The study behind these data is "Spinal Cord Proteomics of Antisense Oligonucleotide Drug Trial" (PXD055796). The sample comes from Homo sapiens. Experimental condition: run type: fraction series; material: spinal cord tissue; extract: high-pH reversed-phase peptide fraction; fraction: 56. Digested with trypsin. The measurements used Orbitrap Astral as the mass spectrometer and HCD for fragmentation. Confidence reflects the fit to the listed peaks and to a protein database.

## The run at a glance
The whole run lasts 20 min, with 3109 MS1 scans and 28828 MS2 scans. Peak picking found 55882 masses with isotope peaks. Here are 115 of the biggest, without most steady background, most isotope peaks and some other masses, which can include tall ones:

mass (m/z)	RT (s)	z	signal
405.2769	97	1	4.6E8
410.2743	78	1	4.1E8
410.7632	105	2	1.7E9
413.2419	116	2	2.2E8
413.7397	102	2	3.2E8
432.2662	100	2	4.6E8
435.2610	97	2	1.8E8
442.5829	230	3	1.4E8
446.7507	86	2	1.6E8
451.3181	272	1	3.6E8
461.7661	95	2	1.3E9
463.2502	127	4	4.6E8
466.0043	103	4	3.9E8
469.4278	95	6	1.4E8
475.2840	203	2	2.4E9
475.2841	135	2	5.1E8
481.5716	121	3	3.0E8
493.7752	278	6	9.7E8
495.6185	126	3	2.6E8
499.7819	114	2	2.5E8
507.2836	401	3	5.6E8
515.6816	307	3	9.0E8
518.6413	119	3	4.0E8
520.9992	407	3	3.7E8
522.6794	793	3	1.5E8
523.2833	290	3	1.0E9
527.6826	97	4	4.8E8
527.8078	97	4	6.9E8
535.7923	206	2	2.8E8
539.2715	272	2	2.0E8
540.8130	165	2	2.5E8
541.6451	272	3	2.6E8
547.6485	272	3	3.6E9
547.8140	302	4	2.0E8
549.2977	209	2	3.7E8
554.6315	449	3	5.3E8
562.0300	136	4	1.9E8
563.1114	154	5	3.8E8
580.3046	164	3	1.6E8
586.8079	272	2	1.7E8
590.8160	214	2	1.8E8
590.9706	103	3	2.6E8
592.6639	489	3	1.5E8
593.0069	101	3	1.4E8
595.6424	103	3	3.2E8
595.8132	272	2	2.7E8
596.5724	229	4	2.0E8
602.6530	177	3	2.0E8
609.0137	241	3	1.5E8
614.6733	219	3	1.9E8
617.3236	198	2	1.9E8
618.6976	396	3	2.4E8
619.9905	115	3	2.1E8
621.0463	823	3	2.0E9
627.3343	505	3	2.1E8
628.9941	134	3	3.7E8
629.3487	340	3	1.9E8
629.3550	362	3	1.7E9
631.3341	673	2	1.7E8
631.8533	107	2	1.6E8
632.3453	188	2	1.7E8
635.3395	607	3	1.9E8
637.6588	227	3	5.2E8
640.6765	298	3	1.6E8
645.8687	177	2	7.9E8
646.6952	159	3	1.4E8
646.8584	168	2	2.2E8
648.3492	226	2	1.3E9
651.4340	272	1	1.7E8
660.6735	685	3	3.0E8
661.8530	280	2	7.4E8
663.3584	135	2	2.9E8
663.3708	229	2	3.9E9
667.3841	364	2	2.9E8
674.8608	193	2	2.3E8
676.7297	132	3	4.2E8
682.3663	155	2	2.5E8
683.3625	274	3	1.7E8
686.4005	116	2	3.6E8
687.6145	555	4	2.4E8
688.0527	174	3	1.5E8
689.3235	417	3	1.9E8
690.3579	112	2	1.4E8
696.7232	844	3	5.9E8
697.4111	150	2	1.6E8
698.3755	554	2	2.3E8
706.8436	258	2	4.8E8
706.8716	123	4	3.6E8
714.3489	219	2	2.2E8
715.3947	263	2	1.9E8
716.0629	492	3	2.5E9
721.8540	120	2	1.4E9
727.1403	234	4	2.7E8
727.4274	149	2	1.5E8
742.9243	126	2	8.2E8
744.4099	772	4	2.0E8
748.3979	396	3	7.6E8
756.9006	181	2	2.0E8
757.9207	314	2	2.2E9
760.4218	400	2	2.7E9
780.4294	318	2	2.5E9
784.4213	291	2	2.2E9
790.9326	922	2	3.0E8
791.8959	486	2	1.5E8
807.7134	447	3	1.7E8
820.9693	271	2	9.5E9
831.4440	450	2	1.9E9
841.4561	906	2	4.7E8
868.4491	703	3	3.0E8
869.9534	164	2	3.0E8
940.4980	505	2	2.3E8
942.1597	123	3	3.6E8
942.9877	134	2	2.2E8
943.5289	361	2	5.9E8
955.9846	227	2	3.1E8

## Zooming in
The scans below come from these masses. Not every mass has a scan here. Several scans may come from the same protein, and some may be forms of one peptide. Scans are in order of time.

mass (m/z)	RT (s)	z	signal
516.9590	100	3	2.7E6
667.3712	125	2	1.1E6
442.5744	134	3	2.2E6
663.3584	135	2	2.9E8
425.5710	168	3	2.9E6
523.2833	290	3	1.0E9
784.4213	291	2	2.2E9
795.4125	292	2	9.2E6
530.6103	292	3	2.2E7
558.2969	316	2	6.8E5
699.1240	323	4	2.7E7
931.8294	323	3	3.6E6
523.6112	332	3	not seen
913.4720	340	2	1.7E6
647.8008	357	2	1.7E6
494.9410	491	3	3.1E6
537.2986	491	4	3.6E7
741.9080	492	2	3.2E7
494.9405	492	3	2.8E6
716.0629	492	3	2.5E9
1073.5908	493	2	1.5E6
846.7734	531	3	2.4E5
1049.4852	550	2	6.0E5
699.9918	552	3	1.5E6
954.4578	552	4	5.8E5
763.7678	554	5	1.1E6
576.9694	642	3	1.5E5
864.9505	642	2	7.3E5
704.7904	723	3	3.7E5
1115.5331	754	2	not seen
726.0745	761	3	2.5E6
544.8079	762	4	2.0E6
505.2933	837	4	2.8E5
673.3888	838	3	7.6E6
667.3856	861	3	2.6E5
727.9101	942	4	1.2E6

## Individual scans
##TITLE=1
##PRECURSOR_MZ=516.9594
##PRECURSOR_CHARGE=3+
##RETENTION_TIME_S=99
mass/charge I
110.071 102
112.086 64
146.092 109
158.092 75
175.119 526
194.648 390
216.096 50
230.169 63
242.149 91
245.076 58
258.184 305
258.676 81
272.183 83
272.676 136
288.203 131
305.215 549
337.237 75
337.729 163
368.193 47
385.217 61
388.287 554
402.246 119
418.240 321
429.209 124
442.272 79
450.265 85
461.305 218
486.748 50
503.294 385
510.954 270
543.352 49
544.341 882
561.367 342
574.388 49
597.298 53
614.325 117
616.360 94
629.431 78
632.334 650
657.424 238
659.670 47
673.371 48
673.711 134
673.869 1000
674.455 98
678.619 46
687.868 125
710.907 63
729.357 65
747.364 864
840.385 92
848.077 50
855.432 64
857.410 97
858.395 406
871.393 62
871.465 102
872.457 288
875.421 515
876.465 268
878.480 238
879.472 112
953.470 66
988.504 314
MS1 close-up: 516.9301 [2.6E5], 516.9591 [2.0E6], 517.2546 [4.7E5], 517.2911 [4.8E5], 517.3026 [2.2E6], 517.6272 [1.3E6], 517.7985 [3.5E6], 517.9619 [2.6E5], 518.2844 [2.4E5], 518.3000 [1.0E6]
Ranked matches:
  QK[+304.2071]LQDETNLR: 99%
Protein: Glial fibrillary acidic protein (GFAP, P14136)
Identified fragments: 112.086 (imm R-NH3) | 158.092 (y1-NH3) | 175.119 (y1) | 216.096 (int TN) | 242.149 (int LQ) | 245.076 (int DE) | 272.183 (b2-H2O^2) | 272.676 (b2-NH3^2) | 288.203 (y2) | 305.215 (tag ion) | 337.729 (b3^2) | 385.217 (y3-NH3) | 402.246 (y3) | 429.209 (y7-H2O^2) | 450.265 (b5-H2O^2) | 503.294 (y4) | 510.954 (prec-H2O^3) | 543.352 (b2-H2O) | 544.341 (b2-NH3) | 561.367 (b2) | 614.325 (y5-H2O) | 632.334 (y5) | 657.424 (b3-NH3) | 674.455 (b3) | 710.907 (y9^2) | 729.357 (y6-H2O) | 747.364 (y6) | 857.410 (y7-H2O) | 858.395 (y7-NH3) | 875.421 (y7) | 988.504 (y8)

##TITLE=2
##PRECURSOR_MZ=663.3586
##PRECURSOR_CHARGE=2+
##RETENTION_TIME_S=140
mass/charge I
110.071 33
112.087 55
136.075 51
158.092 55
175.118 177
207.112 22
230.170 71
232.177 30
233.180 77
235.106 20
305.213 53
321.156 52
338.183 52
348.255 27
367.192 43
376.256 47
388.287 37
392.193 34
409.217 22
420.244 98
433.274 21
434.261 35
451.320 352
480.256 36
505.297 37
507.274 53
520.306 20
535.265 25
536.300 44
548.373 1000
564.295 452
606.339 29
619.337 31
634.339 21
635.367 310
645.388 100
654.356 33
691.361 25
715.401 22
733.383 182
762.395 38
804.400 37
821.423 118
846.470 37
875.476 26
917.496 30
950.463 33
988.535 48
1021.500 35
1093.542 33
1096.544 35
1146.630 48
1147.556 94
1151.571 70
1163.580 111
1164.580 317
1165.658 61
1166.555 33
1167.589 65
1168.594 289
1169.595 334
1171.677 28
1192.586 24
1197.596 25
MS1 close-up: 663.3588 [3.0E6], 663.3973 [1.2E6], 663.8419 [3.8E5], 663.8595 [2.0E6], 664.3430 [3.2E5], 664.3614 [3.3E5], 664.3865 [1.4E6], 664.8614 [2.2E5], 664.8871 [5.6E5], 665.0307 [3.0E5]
Ranked matches:
  [+304.2071]-AENNLAAYR: 99%
Protein: Glial fibrillary acidic protein (GFAP, P14136)
Identified fragments: 112.087 (imm R-NH3) | 136.075 (imm Y) | 158.092 (y1-NH3) | 175.118 (y1) | 305.213 (tag ion) | 321.156 (y2-NH3) | 338.183 (y2) | 348.255 (a1) | 376.256 (b1) | 392.193 (y3-NH3) | 409.217 (y3) | 480.256 (y4) | 505.297 (b2) | 619.337 (b3) | 654.356 (prec-H2O^2) | 733.383 (b4) | 804.400 (y7-NH3) | 821.423 (y7) | 846.470 (b5) | 917.496 (b6) | 950.463 (y8) | 988.535 (b7)

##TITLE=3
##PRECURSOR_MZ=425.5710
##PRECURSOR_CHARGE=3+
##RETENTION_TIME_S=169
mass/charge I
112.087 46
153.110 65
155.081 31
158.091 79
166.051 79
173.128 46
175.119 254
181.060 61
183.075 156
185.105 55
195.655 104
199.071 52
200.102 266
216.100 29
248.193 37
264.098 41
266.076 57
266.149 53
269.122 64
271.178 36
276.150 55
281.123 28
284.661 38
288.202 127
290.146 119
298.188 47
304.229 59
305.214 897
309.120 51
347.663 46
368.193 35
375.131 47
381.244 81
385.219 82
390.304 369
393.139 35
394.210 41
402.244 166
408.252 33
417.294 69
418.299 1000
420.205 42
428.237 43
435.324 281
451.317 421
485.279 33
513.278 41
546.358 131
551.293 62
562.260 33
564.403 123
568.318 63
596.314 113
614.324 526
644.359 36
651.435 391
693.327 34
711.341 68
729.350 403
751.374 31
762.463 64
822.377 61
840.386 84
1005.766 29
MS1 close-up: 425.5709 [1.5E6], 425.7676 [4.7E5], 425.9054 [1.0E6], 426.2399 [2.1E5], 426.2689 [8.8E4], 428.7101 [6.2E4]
Relative to scan 1, the neutral mass is about 274.17 Da lighter. Recurring here: scan 1's y1, y2 and y3.
Ranked matches:
  [+304.2071]-LQDET[-18.0106]NLR: 75%
  [+304.2071]-LQDE[-18.0106]TNLR: 15%
Protein: Glial fibrillary acidic protein (GFAP, P14136)
Identified fragments, assuming the first: 112.087 (imm R-NH3) | 158.091 (y1-NH3) | 175.119 (y1) | 271.178 (y2-NH3) | 288.202 (y2) | 305.214 (tag ion) | 385.219 (y3-NH3) | 390.304 (a1) | 402.244 (y3) | 418.299 (b1) | 420.205 (y7-H2O^2) | 485.279 (y4) | 546.358 (b2) | 596.314 (y5-H2O) | 614.324 (y5) | 644.359 (b3-NH3) | 711.341 (y6-H2O) | 729.350 (y6) | 840.386 (y7-NH3)

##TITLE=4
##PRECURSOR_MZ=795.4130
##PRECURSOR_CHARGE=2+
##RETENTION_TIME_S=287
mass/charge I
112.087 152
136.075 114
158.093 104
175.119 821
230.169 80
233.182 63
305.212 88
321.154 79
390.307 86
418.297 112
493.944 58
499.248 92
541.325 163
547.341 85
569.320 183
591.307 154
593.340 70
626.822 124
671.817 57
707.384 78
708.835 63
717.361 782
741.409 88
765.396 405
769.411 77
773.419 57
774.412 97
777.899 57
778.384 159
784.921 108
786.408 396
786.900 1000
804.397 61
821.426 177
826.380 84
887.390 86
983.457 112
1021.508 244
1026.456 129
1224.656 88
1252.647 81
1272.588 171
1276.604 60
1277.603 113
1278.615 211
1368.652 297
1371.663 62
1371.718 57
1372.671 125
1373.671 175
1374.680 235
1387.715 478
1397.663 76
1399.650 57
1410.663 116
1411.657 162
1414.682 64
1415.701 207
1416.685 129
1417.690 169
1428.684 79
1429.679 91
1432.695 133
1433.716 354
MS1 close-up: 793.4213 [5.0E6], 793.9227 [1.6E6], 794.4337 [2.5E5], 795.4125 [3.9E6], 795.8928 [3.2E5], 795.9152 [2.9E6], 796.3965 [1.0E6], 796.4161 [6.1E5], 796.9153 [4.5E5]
Against scan 2, the neutral mass is about 264.11 Da heavier. Shared peaks include that scan's y1 and y7. Moved by the same mass: scan 2's b2 to 769.411 (b4 here), b7 to 1252.647 (b9 here).
Ranked matches:
  [+304.2071]-LEAENNLAAYR and a sodium ion in place of a proton (+21.982 Da), position not fixed by the fragments: 90%
Protein: Glial fibrillary acidic protein (GFAP, P14136)
Identified fragments: 112.087 (imm R-NH3) | 136.075 (imm Y) | 158.093 (y1-NH3) | 175.119 (y1) | 305.212 (tag ion) | 321.154 (y2-NH3) | 390.307 (a1) | 418.297 (b1) | 541.325 (a2) | 569.320 (b2) | 593.340 (y5) | 707.384 (y6) | 741.409 (a4) | 769.411 (b4) | 786.408 (prec-H2O^2) | 786.900 (prec-NH3^2) | 804.397 (y7-NH3) | 821.426 (y7) | 1021.508 (y9) | 1224.656 (a9) | 1252.647 (b9) | 1387.715 (a10) | 1415.701 (b10)

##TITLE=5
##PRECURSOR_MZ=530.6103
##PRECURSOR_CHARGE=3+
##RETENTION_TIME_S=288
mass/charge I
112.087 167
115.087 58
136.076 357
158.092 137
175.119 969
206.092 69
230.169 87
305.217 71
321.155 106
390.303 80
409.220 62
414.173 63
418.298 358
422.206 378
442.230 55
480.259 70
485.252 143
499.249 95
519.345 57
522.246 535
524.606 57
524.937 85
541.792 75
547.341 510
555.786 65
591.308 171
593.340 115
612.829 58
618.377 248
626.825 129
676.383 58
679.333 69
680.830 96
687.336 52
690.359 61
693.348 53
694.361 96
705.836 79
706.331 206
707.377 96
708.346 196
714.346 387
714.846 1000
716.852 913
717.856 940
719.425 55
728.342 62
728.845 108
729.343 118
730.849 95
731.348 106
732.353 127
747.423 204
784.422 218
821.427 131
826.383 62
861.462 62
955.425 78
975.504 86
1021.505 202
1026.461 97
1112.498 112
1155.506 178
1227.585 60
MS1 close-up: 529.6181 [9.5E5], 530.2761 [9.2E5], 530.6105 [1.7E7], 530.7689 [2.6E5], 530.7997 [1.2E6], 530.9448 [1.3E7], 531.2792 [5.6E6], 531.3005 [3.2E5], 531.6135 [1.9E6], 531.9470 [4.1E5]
The same neutral mass as scan 4, at another charge and at about the same time. A modification may sit on another residue here, which would move the fragments between the two sites. Shared peaks include that scan's b1, y1, y5, y6 and y7.
Ranked matches:
  [+304.2071]-LEAENNLAAYR plus a sodium ion in place of a proton (+21.982 Da), site not determined: 90%
Protein: Glial fibrillary acidic protein (GFAP, P14136)
Identified fragments: 112.087 (imm R-NH3) | 136.076 (imm Y) | 158.092 (y1-NH3) | 175.119 (y1) | 305.217 (tag ion) | 321.155 (y2-NH3) | 390.303 (a1) | 409.220 (y3) | 418.298 (b1) | 480.259 (y4) | 519.345 (a2) | 522.246 (y9^2) | 524.606 (prec-H2O^3) | 524.937 (prec-NH3^3) | 547.341 (b2) | 593.340 (y5) | 618.377 (b3) | 690.359 (y6-NH3) | 707.377 (y6) | 821.427 (y7) | 955.425 (y8-NH3) | 1026.461 (y9-NH3) | 1155.506 (y10-NH3)

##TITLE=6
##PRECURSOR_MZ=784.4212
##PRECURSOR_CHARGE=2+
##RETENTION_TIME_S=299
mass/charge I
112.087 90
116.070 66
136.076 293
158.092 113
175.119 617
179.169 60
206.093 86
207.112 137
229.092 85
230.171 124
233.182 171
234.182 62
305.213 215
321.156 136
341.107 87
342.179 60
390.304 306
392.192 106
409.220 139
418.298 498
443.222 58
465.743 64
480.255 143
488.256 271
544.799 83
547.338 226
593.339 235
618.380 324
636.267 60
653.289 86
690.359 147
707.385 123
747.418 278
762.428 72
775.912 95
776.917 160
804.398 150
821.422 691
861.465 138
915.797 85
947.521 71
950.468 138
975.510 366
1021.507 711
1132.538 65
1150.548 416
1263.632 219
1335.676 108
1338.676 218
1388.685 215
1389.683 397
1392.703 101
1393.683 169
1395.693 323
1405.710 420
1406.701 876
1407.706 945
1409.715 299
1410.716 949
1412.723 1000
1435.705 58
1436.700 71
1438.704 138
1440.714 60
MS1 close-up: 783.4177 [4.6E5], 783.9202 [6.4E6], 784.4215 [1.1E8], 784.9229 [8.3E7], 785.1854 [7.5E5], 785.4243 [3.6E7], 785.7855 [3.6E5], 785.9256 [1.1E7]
Compared with scan 5, this peptide measures about 21.98 Da lighter. The peaks in common include that scan's b2, b3, y1, y3, y4, y5, y6 and y7.
Ranked matches:
  [+304.2071]-LEAENNLAAYR: 99%
Protein: Glial fibrillary acidic protein (GFAP, P14136)
Identified fragments: 112.087 (imm R-NH3) | 136.076 (imm Y) | 158.092 (y1-NH3) | 175.119 (y1) | 229.092 (int NN) | 305.213 (tag ion) | 321.156 (y2-NH3) | 342.179 (int NNL) | 390.304 (a1) | 392.192 (y3-NH3) | 409.220 (y3) | 418.298 (b1) | 480.255 (y4) | 547.338 (b2) | 593.339 (y5) | 618.380 (b3) | 690.359 (y6-NH3) | 707.385 (y6) | 747.418 (b4) | 775.912 (prec-NH3^2) | 804.398 (y7-NH3) | 821.422 (y7) | 861.465 (b5) | 950.468 (y8) | 975.510 (b6) | 1021.507 (y9) | 1132.538 (y10-H2O) | 1150.548 (y10)

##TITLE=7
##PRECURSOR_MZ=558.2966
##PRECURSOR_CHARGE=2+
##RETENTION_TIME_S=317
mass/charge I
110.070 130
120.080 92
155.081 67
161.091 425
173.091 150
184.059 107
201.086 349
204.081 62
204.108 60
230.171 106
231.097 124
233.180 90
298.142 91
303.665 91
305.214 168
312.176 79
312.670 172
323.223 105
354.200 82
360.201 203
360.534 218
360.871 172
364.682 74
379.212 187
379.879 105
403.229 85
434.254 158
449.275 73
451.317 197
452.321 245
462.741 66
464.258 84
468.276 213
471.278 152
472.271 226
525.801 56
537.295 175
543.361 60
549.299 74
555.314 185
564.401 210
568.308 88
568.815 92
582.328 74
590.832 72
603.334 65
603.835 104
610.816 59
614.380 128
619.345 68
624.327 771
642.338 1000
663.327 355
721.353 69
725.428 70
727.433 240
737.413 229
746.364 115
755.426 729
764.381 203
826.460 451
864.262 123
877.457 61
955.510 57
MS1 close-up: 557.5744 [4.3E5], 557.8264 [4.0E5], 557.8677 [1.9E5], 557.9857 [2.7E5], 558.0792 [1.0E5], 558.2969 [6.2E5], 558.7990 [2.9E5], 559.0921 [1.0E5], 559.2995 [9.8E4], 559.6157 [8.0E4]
Ranked matches:
  [+304.2071]-YSSLAEAA: 98%
Protein: Carbonic anhydrase 1 (CA1, P00915)
Identified fragments: 161.091 (y2) | 305.214 (tag ion) | 468.276 (b1) | 537.295 (b2-H2O) | 549.299 (prec-H2O^2) | 555.314 (b2) | 624.327 (b3-H2O) | 642.338 (b3) | 727.433 (a4) | 737.413 (b4-H2O) | 755.426 (b4) | 826.460 (b5) | 955.510 (b6)

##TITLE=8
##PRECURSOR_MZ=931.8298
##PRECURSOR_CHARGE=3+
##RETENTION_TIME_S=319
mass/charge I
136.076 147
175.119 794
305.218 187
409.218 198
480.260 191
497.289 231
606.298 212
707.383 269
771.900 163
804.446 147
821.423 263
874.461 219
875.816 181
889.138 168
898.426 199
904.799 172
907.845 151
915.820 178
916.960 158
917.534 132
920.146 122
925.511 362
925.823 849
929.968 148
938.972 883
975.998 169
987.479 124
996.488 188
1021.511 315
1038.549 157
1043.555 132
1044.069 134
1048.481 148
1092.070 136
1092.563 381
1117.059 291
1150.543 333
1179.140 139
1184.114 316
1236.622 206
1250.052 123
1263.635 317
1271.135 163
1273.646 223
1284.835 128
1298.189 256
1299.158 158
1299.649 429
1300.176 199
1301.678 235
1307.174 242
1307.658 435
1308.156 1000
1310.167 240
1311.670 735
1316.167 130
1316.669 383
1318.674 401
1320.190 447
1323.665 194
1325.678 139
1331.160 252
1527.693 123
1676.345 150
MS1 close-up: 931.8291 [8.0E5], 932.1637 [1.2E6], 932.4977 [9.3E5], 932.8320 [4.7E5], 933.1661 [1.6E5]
Relative to scan 6, the neutral mass is about 1225.64 Da heavier. The peaks in common include that scan's y1, y3, y4, y6, y7, y9 and y10.
Ranked matches:
  QK[+304.2071]LQDETNLRLEAENNLAAYR: 99%
Protein: Glial fibrillary acidic protein (GFAP, P14136)
Identified fragments: 136.076 (imm Y) | 175.119 (y1) | 409.218 (y3) | 480.260 (y4) | 707.383 (y6) | 821.423 (y7) | 874.461 (y15^2) | 889.138 (y20^3) | 917.534 (b5) | 925.823 (prec-H2O^3) | 929.968 (y16-H2O^2) | 938.972 (y16^2) | 987.479 (y17-H2O^2) | 996.488 (y17^2) | 1021.511 (y9) | 1044.069 (b15^2) | 1092.070 (b16-H2O^2) | 1092.563 (b16-NH3^2) | 1117.059 (y19^2) | 1150.543 (y10) | 1184.114 (b18-H2O^2) | 1263.635 (y11) | 1301.678 (b20-NH3^2) | 1310.167 (b20^2)

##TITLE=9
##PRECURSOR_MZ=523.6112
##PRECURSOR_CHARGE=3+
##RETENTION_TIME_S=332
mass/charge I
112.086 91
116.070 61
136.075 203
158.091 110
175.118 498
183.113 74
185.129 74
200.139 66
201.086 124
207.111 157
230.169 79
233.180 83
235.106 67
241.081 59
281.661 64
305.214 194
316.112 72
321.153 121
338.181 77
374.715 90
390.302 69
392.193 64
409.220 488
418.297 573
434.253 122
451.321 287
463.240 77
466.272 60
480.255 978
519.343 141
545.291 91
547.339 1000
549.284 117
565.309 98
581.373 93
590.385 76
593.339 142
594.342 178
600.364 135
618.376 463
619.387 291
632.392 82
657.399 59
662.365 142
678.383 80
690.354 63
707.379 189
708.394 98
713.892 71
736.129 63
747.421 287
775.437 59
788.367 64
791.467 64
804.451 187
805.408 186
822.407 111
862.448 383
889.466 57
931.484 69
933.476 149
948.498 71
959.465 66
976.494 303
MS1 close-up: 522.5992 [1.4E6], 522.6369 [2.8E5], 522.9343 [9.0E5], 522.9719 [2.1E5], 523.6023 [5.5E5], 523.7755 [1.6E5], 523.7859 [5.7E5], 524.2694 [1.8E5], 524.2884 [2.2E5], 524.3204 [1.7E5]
Compared with scan 6, this peptide measures about 0.98 Da heavier. The peaks in common include scan 6's b2, b3, b4, y1, y3, y4, y5 and y6. Moved by the same mass: that scan's b5 to 862.448, b6 to 976.494, y7 to 822.407.
Ranked matches:
  [+304.2071]-LEAEN[+0.9840]NLAAYR: 99%
Protein: Glial fibrillary acidic protein (GFAP, P14136)
Identified fragments: 112.086 (imm R-NH3) | 136.075 (imm Y) | 158.091 (y1-NH3) | 175.118 (y1) | 185.129 (int LA) | 201.086 (int EA) | 207.111 (int AY-CO) | 235.106 (int AY) | 305.214 (tag ion) | 316.112 (int AEN[+0.9840]) | 321.153 (y2-NH3) | 338.181 (y2) | 390.302 (a1) | 392.193 (y3-NH3) | 409.220 (y3) | 418.297 (b1) | 480.255 (y4) | 519.343 (a2) | 547.339 (b2) | 590.385 (a3) | 593.339 (y5) | 600.364 (b3-H2O) | 618.376 (b3) | 690.354 (y6-NH3) | 707.379 (y6) | 747.421 (b4) | 822.407 (y7) | 862.448 (b5) | 948.498 (a6) | 959.465 (b6-NH3) | 976.494 (b6)

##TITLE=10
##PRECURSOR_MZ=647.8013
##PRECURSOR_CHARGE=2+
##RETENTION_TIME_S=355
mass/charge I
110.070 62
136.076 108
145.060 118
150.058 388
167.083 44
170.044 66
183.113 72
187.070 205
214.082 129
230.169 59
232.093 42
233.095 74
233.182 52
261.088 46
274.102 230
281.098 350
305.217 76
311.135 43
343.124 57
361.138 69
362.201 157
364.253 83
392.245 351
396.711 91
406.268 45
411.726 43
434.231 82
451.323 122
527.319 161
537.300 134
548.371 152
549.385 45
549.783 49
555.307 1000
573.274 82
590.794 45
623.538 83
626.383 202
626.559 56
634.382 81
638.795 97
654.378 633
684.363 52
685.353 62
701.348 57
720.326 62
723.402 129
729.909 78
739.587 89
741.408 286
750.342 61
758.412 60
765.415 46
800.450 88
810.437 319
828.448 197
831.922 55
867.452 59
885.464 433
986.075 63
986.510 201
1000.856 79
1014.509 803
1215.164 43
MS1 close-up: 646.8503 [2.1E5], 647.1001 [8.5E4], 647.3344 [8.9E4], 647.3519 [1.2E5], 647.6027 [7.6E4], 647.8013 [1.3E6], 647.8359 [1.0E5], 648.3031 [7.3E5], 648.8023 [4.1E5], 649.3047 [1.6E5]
Ranked matches:
  [+304.2071]-SYVSSGEMM: 99%
Protein: Glial fibrillary acidic protein (GFAP, P14136)
Identified fragments: 136.076 (imm Y) | 145.060 (int SG) | 150.058 (y1) | 187.070 (int GE) | 214.082 (int SSG-H2O) | 232.093 (int SSG) | 233.095 (int EM-CO) | 261.088 (int EM) | 274.102 (int SGE) | 281.098 (y2) | 364.253 (a1) | 392.245 (b1) | 527.319 (a2) | 537.300 (b2-H2O) | 555.307 (b2) | 626.383 (a3) | 638.795 (prec-H2O^2) | 654.378 (b3) | 723.402 (b4-H2O) | 741.408 (b4) | 800.450 (a5) | 810.437 (b5-H2O) | 828.448 (b5) | 867.452 (b6-H2O) | 885.464 (b6) | 986.510 (a7) | 1014.509 (b7)

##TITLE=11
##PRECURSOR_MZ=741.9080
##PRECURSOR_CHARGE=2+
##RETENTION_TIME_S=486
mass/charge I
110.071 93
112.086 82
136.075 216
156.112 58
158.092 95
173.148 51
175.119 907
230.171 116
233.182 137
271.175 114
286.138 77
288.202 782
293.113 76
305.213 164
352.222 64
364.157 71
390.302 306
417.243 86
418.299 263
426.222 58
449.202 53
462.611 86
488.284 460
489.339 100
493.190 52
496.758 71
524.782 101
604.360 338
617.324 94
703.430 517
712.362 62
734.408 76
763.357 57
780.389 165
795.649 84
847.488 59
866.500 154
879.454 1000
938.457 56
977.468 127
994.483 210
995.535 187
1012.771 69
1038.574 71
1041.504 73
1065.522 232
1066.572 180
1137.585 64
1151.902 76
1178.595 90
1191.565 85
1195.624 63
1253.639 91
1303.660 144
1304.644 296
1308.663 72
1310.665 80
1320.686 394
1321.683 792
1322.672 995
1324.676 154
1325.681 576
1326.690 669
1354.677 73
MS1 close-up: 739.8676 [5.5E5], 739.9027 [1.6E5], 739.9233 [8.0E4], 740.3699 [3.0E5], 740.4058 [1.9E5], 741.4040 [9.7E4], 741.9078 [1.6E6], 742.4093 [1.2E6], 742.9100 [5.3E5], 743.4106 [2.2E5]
Ranked matches:
  [+304.2071]-LADVYQ[+0.9840]AELR: 99%
Protein: Glial fibrillary acidic protein (GFAP, P14136)
Identified fragments: 112.086 (imm R-NH3) | 136.075 (imm Y) | 158.092 (y1-NH3) | 175.119 (y1) | 271.175 (y2-NH3) | 286.138 (int ADV) | 288.202 (y2) | 293.113 (int YQ[+0.9840]) | 305.213 (tag ion) | 390.302 (a1) | 417.243 (y3) | 418.299 (b1) | 449.202 (int ADVY) | 488.284 (y4) | 489.339 (b2) | 493.190 (int YQ[+0.9840]AE) | 604.360 (b3) | 617.324 (y5) | 703.430 (b4) | 763.357 (y6-NH3) | 780.389 (y6) | 866.500 (b5) | 879.454 (y7) | 977.468 (y8-NH3) | 994.483 (y8) | 995.535 (b6) | 1038.574 (a7) | 1065.522 (y9) | 1066.572 (b7) | 1178.595 (b8-NH3) | 1195.624 (b8)

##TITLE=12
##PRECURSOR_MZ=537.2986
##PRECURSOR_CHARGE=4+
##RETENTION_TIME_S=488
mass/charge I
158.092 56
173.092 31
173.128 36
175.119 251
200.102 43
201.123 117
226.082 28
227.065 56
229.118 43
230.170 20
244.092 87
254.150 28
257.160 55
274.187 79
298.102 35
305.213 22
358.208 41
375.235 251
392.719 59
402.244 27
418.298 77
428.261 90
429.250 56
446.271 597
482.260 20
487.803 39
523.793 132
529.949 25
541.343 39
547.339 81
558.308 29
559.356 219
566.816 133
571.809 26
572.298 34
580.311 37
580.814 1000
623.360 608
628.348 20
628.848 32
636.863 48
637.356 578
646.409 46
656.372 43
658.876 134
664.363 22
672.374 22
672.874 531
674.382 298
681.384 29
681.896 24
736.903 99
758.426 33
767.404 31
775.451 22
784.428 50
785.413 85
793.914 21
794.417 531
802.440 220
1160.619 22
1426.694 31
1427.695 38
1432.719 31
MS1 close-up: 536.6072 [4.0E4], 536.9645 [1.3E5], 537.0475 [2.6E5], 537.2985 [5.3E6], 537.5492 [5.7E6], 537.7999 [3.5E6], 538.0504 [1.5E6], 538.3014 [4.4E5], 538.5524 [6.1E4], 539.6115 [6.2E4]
Ranked matches:
  [+304.2071]-LEVERDNLAQDLATVR: 99%
Protein: Glial fibrillary acidic protein (GFAP, P14136)
Identified fragments: 158.092 (y1-NH3) | 173.092 (int AT) | 173.128 (int TV-CO) | 175.119 (y1) | 200.102 (int AQ) | 201.123 (int TV) | 229.118 (int EV) | 244.092 (int QD) | 257.160 (y2-NH3) | 274.187 (y2) | 305.213 (tag ion) | 358.208 (y3-NH3) | 375.235 (y3) | 392.719 (y7-H2O^2) | 418.298 (b1) | 428.261 (y4-H2O) | 446.271 (y4) | 523.793 (b6^2) | 541.343 (y5-H2O) | 547.339 (b2) | 559.356 (y5) | 571.809 (b7-H2O^2) | 572.298 (b7-NH3^2) | 580.814 (b7^2) | 628.348 (b8-H2O^2) | 628.848 (b8-NH3^2) | 637.356 (b8^2) | 646.409 (b3) | 656.372 (y6-H2O) | 664.363 (b9-NH3^2) | 672.874 (b9^2) | 674.382 (y6) | 736.903 (b10^2) | 775.451 (b4) | 784.428 (y7-H2O) | 785.413 (y7-NH3) | 794.417 (b11^2) | 802.440 (y7) | 1160.619 (b7)

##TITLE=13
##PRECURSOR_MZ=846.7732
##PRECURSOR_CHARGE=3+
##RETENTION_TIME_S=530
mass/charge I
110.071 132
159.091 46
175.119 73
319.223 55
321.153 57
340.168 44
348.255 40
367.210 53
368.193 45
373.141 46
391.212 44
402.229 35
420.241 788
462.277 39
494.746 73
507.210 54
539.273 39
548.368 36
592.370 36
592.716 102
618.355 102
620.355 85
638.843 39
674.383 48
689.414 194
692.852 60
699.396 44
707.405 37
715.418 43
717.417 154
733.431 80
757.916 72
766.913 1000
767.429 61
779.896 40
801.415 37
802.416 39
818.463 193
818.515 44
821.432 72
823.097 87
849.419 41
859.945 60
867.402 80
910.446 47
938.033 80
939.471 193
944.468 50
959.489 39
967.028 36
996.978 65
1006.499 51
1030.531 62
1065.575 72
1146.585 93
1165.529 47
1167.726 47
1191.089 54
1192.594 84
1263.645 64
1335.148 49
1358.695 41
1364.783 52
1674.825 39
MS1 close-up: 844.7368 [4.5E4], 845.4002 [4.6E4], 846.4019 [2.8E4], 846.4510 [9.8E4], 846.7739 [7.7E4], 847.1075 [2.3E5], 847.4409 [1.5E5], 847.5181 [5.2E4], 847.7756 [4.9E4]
Relative to scan 8, this peptide measures about 255.17 Da lighter. The peaks in common include that scan's y1, y7 and y11.
Ranked matches:
  [+304.2071]-LQDETN[+0.9840]LRLEAENNLAAYR: 65%
Protein: Glial fibrillary acidic protein (GFAP, P14136), if the peptide is right
Identified fragments: 175.119 (y1) | 321.153 (y2-NH3) | 766.913 (y13^2) | 821.432 (y7) | 939.471 (y16^2) | 996.978 (y17^2) | 1006.499 (b6) | 1263.645 (y11)

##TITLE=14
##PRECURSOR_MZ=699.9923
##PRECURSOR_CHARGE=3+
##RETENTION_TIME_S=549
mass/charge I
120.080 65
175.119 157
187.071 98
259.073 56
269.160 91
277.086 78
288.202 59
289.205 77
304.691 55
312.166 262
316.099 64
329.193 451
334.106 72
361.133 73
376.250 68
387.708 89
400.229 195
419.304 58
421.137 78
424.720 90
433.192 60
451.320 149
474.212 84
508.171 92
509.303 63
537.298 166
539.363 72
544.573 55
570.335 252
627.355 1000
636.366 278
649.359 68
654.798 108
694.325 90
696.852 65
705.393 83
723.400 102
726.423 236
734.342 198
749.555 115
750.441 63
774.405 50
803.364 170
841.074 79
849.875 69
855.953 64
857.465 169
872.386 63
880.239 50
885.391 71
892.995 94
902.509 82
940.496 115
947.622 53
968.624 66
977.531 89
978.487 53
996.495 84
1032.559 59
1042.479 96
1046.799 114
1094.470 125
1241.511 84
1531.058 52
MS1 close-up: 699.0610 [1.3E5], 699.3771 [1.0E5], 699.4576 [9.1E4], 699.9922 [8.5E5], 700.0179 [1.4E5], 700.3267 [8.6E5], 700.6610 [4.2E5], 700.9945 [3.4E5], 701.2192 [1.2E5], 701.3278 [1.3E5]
Ranked matches:
  [+304.2071]-S[+79.9663]YVSSGEM[+15.9949]MVGGLAPGR: 98%
Protein: Glial fibrillary acidic protein (GFAP, P14136)
Identified fragments: 175.119 (y1) | 187.071 (int GE) | 259.073 (int EM[+15.9949]-H2O) | 277.086 (int EM[+15.9949]) | 312.166 (y3-NH3) | 329.193 (y3) | 334.106 (int GEM[+15.9949]) | 361.133 (int SSGE) | 400.229 (y4) | 421.137 (int SGEM[+15.9949]) | 537.298 (b2-H3PO4) | 570.335 (y6) | 627.355 (y7) | 636.366 (b3-H3PO4) | 723.400 (b4-H3PO4) | 726.423 (y8) | 734.342 (b3) | 803.364 (b4-H2O) | 857.465 (y9) | 940.496 (y10-CH4SO) | 996.495 (b7-H3PO4) | 1094.470 (b7) | 1241.511 (b8)

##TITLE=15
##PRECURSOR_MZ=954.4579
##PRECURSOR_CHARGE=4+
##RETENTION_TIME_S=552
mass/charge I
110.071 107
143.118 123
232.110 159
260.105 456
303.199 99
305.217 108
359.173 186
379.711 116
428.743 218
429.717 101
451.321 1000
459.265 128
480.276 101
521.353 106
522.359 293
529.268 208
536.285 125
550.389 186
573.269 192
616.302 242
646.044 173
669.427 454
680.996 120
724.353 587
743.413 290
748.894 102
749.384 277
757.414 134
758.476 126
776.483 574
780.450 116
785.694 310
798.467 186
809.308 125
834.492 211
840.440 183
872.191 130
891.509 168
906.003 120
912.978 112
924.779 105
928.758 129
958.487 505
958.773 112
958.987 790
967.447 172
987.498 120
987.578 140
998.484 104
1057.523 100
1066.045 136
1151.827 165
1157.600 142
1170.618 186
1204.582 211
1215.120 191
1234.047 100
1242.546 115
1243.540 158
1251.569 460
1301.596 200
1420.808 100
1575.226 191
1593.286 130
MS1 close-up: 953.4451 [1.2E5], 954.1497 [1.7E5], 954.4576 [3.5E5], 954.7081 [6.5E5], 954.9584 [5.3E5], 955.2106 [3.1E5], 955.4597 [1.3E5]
Ranked matches:
  [+304.2071]-HSVEVTNC[+57.0215]FSVPHNESEDEVAVDMEFAK[+304.2071]: 90%
Protein: Eukaryotic translation initiation factor 3 subunit F (EIF3F, O00303)
Identified fragments: 110.071 (imm H) | 428.743 (b5^2) | 451.321 (y1) | 522.359 (y2) | 536.285 (b7^2) | 616.302 (b8^2) | 669.427 (y3) | 724.353 (b10-H2O^2) | 757.414 (b4) | 780.450 (y4-H2O) | 798.467 (y4) | 1242.546 (b19-H2O^2) | 1251.569 (b19^2)

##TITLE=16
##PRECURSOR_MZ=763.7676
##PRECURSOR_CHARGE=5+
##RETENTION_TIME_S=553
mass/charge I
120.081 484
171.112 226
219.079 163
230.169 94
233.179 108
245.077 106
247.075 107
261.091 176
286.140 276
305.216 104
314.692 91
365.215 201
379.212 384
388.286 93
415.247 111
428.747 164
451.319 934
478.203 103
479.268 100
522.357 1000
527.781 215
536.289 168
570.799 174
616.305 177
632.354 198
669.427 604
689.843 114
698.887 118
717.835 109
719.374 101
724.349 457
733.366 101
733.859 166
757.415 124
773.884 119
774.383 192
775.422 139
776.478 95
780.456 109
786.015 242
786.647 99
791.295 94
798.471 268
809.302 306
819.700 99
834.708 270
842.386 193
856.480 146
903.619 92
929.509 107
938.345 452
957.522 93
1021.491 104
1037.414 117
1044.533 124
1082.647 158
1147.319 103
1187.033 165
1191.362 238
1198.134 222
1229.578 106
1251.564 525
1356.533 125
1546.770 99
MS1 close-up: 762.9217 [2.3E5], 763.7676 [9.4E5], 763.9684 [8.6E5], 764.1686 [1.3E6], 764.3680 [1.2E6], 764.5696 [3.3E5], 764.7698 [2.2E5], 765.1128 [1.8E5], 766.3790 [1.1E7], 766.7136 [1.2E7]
Same neutral mass as scan 15, in a different charge state and at about the same time. The peaks in common include that scan's b5^2, b7^2, b8^2, b19^2, y1, y2, y3 and y4.
Ranked matches:
  [+304.2071]-HSVEVTNC[+57.0215]FSVPHNESEDEVAVDMEFAK[+304.2071]: 99%
Protein: Eukaryotic translation initiation factor 3 subunit F (EIF3F, O00303)
Identified fragments: 120.081 (imm F) | 171.112 (int VA) | 219.079 (int DM-CO) | 245.077 (int ED) | 247.075 (int DM) | 261.091 (int ME) | 286.140 (int AVD) | 305.216 (tag ion) | 314.692 (b3^2) | 379.212 (b4^2) | 428.747 (b5^2) | 451.319 (y1) | 478.203 (int PHNE) | 479.268 (b6^2) | 522.357 (y2) | 527.781 (b7-NH3^2) | 536.289 (b7^2) | 616.305 (b8^2) | 669.427 (y3) | 689.843 (b9^2) | 724.349 (b10-H2O^2) | 733.366 (b10^2) | 757.415 (b4) | 773.884 (b11-H2O^2) | 774.383 (b11-NH3^2) | 780.456 (y4-H2O) | 798.471 (y4) | 834.708 (b19^3) | 856.480 (b5) | 929.509 (y5) | 957.522 (b6) | 1021.491 (b15^2) | 1044.533 (y6) | 1187.033 (b18^2) | 1251.564 (b19^2) | 1546.770 (b11-H2O)

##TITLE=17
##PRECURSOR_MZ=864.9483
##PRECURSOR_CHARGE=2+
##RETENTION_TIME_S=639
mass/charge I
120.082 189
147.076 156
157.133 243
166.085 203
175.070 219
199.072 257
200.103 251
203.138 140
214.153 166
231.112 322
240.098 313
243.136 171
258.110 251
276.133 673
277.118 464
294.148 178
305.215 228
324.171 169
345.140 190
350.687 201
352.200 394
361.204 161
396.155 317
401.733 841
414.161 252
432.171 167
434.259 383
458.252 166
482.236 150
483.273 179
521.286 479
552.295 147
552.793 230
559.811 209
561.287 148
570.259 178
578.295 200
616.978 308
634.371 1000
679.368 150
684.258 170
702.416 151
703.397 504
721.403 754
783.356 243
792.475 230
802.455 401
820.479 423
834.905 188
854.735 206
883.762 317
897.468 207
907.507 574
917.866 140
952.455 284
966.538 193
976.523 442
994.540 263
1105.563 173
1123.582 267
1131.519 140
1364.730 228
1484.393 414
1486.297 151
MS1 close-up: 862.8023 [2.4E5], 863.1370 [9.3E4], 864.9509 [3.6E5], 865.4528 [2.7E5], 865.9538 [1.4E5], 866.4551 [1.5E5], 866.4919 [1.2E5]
Ranked matches:
  [+304.2071]-ESISVSSEQLAQF: 99%
Protein: Carbonic anhydrase 1 (CA1, P00915)
Identified fragments: 120.082 (imm F) | 166.085 (y1) | 276.133 (y2-H2O) | 277.118 (y2-NH3) | 294.148 (y2) | 305.215 (tag ion) | 345.140 (int SEQ) | 432.171 (int SSEQ) | 434.259 (b1) | 521.286 (b2) | 634.371 (b3) | 703.397 (b4-H2O) | 721.403 (b4) | 792.475 (a5) | 802.455 (b5-H2O) | 820.479 (b5) | 907.507 (b6) | 966.538 (a7) | 976.523 (b7-H2O) | 994.540 (b7) | 1105.563 (b8-H2O) | 1123.582 (b8) | 1364.730 (b10)

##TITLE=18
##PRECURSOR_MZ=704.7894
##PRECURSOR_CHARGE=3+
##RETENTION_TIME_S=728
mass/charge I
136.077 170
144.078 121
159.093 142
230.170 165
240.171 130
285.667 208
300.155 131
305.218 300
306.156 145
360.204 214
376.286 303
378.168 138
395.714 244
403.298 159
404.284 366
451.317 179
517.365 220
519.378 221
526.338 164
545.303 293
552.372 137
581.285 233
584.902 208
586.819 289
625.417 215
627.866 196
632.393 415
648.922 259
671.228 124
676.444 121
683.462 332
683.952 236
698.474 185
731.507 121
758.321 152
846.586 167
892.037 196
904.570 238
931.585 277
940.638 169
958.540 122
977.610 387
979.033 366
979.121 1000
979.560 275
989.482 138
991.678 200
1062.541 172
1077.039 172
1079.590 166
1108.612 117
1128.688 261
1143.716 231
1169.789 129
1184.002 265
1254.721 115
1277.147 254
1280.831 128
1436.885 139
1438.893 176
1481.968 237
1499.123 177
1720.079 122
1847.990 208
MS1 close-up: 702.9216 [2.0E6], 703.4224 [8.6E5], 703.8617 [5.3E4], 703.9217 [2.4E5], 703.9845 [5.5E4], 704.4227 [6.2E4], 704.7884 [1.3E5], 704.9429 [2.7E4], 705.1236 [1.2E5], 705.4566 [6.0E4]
Ranked matches:
  [+304.2071]-VLDALQAIK[+304.2071]TK[+304.2071]: 99%
Protein: Carbonic anhydrase 1 (CA1, P00915)
Identified fragments: 376.286 (a1) | 404.284 (b1) | 451.317 (y1) | 517.365 (b2) | 552.372 (y2) | 584.902 (y5^2) | 632.393 (b3) | 648.922 (y6^2) | 1128.688 (b8)

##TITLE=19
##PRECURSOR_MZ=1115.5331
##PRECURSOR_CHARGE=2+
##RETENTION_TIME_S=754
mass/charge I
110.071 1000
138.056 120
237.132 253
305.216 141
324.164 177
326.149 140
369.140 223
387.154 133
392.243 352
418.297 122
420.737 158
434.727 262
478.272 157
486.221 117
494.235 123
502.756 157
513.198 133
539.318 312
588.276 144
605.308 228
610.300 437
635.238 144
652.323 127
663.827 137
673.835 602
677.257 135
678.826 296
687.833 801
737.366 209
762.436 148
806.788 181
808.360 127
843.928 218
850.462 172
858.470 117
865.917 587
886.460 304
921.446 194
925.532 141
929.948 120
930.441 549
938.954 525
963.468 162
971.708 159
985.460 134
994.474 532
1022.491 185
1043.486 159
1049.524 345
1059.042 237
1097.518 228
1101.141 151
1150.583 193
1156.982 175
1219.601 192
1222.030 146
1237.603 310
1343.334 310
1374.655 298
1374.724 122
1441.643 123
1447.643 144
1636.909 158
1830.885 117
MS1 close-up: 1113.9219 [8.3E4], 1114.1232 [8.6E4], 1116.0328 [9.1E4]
Ranked matches: no peptide assigned

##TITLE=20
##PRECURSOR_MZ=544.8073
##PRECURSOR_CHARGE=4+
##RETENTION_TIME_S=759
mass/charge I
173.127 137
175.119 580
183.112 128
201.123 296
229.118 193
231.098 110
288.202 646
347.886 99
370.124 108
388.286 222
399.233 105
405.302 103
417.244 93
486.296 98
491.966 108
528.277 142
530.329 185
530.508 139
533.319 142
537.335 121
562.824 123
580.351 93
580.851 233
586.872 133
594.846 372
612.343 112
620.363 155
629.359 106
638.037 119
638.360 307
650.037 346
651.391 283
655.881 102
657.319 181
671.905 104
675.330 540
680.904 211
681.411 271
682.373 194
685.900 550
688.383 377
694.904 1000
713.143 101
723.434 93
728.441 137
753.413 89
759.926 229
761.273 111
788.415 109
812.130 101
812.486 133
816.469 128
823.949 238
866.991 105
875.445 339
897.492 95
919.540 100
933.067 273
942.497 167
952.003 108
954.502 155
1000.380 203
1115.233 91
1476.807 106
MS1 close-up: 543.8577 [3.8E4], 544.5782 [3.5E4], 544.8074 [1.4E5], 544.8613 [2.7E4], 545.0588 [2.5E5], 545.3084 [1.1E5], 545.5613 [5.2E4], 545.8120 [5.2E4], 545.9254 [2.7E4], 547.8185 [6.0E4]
Ranked matches:
  LDLERK[+304.2071]IESLEEEIR: 99%
Protein: Glial fibrillary acidic protein (GFAP, P14136)
Identified fragments: 175.119 (y1) | 201.123 (a2) | 229.118 (b2) | 288.202 (y2) | 399.233 (y3-H2O) | 417.244 (y3) | 528.277 (y4-H2O) | 530.329 (b6^2) | 586.872 (b7^2) | 612.343 (y12^3) | 650.037 (y13^3) | 651.391 (b8^2) | 657.319 (y5-H2O) | 675.330 (y5) | 685.900 (b9-H2O^2) | 688.383 (y14^3) | 694.904 (b9^2) | 788.415 (y6) | 875.445 (y7)

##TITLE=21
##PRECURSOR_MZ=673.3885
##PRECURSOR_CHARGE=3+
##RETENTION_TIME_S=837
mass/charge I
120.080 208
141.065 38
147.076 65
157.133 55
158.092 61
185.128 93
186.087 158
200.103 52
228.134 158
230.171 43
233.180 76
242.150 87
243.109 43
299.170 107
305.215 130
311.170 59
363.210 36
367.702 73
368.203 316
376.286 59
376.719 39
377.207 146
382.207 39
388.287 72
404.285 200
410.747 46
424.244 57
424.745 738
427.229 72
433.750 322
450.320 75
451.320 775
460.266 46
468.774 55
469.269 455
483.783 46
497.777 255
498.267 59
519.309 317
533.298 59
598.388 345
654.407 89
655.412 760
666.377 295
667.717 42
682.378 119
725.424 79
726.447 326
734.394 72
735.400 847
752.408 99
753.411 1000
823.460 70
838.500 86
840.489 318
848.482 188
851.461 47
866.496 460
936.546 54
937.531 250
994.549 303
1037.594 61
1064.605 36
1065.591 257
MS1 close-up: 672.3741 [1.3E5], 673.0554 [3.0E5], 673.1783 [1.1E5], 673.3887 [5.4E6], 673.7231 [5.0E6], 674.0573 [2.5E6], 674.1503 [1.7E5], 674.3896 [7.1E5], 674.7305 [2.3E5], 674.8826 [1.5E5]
Ranked matches:
  [+304.2071]-VDFSLAGALNAGFK[+304.2071]: 99%
Protein: Glial fibrillary acidic protein (GFAP, P14136)
Identified fragments: 120.080 (imm F) | 157.133 (int LA-CO) | 158.092 (int NA-CO) | 185.128 (int LA) | 186.087 (int NA) | 200.103 (int AGA) | 228.134 (int LN) | 242.150 (int LAG) | 243.109 (int NAG) | 299.170 (int ALN) | 305.215 (tag ion) | 376.286 (a1) | 404.285 (b1) | 451.320 (y1) | 468.774 (y6-NH3^2) | 519.309 (b2) | 598.388 (y2) | 655.412 (y3) | 666.377 (b3) | 667.717 (prec-NH3^3) | 726.447 (y4) | 735.400 (b4-H2O) | 753.411 (b4) | 823.460 (y5-NH3) | 838.500 (a5) | 840.489 (y5) | 848.482 (b5-H2O) | 866.496 (b5) | 936.546 (y6-NH3) | 937.531 (b6) | 994.549 (b7) | 1037.594 (a8) | 1064.605 (y8-NH3) | 1065.591 (b8)

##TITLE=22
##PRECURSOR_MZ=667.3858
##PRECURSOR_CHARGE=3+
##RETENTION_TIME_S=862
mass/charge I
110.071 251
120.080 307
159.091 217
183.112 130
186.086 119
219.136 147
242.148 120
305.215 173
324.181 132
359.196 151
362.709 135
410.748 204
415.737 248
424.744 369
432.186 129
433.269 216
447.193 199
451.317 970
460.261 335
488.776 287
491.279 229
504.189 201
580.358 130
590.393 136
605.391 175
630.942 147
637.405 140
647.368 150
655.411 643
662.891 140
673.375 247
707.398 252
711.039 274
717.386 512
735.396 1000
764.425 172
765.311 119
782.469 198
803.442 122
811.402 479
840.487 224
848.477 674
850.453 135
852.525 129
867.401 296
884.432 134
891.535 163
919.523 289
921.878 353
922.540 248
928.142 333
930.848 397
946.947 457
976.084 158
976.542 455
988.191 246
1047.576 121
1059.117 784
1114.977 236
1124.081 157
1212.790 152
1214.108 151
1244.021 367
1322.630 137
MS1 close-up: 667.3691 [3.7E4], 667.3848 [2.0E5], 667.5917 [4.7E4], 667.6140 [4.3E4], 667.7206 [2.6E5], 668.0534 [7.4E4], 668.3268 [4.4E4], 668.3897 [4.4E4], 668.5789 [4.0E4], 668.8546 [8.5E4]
Ranked matches:
  [+304.2071]-VDFS[-18.0106]LAGALNAGFK[+304.2071]: 45%
  [+304.2071]-VD[-18.0106]FSLAGALNAGFK[+304.2071]: 40%
Protein: Glial fibrillary acidic protein (GFAP, P14136)
Identified fragments, assuming the first: 120.080 (imm F) | 242.148 (int LAG) | 305.215 (tag ion) | 451.317 (y1) | 655.411 (y3) | 707.398 (a4) | 717.386 (b4-H2O) | 735.396 (b4) | 840.487 (y5) | 848.477 (b5) | 919.523 (b6) | 976.542 (b7) | 1047.576 (b8)

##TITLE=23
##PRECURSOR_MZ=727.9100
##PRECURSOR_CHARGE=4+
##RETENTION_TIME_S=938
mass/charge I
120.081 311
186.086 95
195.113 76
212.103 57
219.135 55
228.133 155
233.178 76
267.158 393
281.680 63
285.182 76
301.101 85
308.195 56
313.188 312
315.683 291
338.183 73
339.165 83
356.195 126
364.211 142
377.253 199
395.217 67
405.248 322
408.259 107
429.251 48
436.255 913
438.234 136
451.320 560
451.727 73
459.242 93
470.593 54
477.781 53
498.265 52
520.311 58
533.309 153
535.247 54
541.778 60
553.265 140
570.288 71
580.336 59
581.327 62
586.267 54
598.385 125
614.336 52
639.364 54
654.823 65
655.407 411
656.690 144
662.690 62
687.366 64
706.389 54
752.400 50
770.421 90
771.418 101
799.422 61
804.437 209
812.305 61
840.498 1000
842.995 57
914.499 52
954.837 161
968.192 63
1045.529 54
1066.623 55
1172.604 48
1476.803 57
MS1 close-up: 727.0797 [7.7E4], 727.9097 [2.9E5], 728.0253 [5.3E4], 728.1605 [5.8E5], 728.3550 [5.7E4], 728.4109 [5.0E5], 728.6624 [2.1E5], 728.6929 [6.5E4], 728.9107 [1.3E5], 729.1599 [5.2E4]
Against scan 21, the neutral mass is about 890.47 Da heavier. The peaks in common include that scan's y1, y2 and y3.
Ranked matches:
  [+304.2071]-MPPPLPTRVDFSLAGALN[+0.9840]AGFK[+304.2071]: 85%
Protein: Glial fibrillary acidic protein (GFAP, P14136)
Identified fragments: 120.081 (imm F) | 195.113 (int PP) | 308.195 (int PPL) | 313.188 (int LAGA) | 405.248 (int PPPL) | 408.259 (a1) | 436.255 (b1) | 451.320 (y1) | 477.781 (y6^2) | 533.309 (b2) | 598.385 (y2) | 655.407 (y3) | 799.422 (y13-H2O^2) | 840.498 (b5)

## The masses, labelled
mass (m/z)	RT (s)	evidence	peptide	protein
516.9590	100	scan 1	QK[+304.2071]LQDETNLR	GFAP
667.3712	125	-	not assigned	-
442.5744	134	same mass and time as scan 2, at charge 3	[+304.2071]-AENNLAAYR	GFAP
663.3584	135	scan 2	[+304.2071]-AENNLAAYR	GFAP
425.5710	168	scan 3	[+304.2071]-LQDET[-18.0106]NLR (site uncertain)	GFAP
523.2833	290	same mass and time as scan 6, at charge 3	[+304.2071]-LEAENNLAAYR	GFAP
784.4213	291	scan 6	[+304.2071]-LEAENNLAAYR	GFAP
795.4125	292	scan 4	[+304.2071]-LEAENNLAAYR + a sodium ion in place of a proton (+21.982 Da) (site open)	GFAP
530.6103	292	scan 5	[+304.2071]-LEAENNLAAYR and a sodium ion in place of a proton (+21.982 Da), position not fixed by the fragments	GFAP
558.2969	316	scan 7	[+304.2071]-YSSLAEAA	CA1
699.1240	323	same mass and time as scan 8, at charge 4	QK[+304.2071]LQDETNLRLEAENNLAAYR	GFAP
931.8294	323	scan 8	QK[+304.2071]LQDETNLRLEAENNLAAYR	GFAP
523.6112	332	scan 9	[+304.2071]-LEAEN[+0.9840]NLAAYR	GFAP
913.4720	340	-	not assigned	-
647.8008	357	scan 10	[+304.2071]-SYVSSGEMM	GFAP
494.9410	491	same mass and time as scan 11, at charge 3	[+304.2071]-LADVYQ[+0.9840]AELR	GFAP
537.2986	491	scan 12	[+304.2071]-LEVERDNLAQDLATVR	GFAP
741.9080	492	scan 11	[+304.2071]-LADVYQ[+0.9840]AELR	GFAP
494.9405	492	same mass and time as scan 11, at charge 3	[+304.2071]-LADVYQ[+0.9840]AELR	GFAP
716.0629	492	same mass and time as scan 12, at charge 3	[+304.2071]-LEVERDNLAQDLATVR	GFAP
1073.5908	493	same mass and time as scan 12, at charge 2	[+304.2071]-LEVERDNLAQDLATVR	GFAP
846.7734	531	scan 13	[+304.2071]-LQDETN[+0.9840]LRLEAENNLAAYR (uncertain)	GFAP, if the peptide is right
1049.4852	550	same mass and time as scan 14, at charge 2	[+304.2071]-S[+79.9663]YVSSGEM[+15.9949]MVGGLAPGR	GFAP
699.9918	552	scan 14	[+304.2071]-S[+79.9663]YVSSGEM[+15.9949]MVGGLAPGR	GFAP
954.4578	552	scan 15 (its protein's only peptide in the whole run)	[+304.2071]-HSVEVTNC[+57.0215]FSVPHNESEDEVAVDMEFAK[+304.2071]	EIF3F (rests on one peptide)
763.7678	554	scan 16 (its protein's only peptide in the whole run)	[+304.2071]-HSVEVTNC[+57.0215]FSVPHNESEDEVAVDMEFAK[+304.2071]	EIF3F (rests on one peptide)
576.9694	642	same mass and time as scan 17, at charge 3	[+304.2071]-ESISVSSEQLAQF	CA1
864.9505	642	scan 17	[+304.2071]-ESISVSSEQLAQF	CA1
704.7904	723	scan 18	[+304.2071]-VLDALQAIK[+304.2071]TK[+304.2071]	CA1
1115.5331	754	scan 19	not assigned	-
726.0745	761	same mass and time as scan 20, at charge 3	LDLERK[+304.2071]IESLEEEIR	GFAP
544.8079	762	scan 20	LDLERK[+304.2071]IESLEEEIR	GFAP
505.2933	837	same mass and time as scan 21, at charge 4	[+304.2071]-VDFSLAGALNAGFK[+304.2071]	GFAP
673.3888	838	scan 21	[+304.2071]-VDFSLAGALNAGFK[+304.2071]	GFAP
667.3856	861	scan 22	[+304.2071]-VDFS[-18.0106]LAGALNAGFK[+304.2071] (site uncertain)	GFAP
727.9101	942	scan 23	[+304.2071]-MPPPLPTRVDFSLAGALN[+0.9840]AGFK[+304.2071]	GFAP

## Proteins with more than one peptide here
- Scans 1, 2, 3, 4, 5, 6, 8, 9, 10, 11, 12, 14, 20, 21, 22 and 23: 12 peptides of Glial fibrillary acidic protein (GFAP, P14136). These scans cover residues 13-29, 42-63, 112-121, 137-173 and 184-198 of its 432 residues. Scan 13 may belong here too.
- Scans 7, 17 and 18: 3 peptides of Carbonic anhydrase 1 (CA1, P00915). These scans cover residues 129-136, 161-171 and 215-227 of its 261 residues.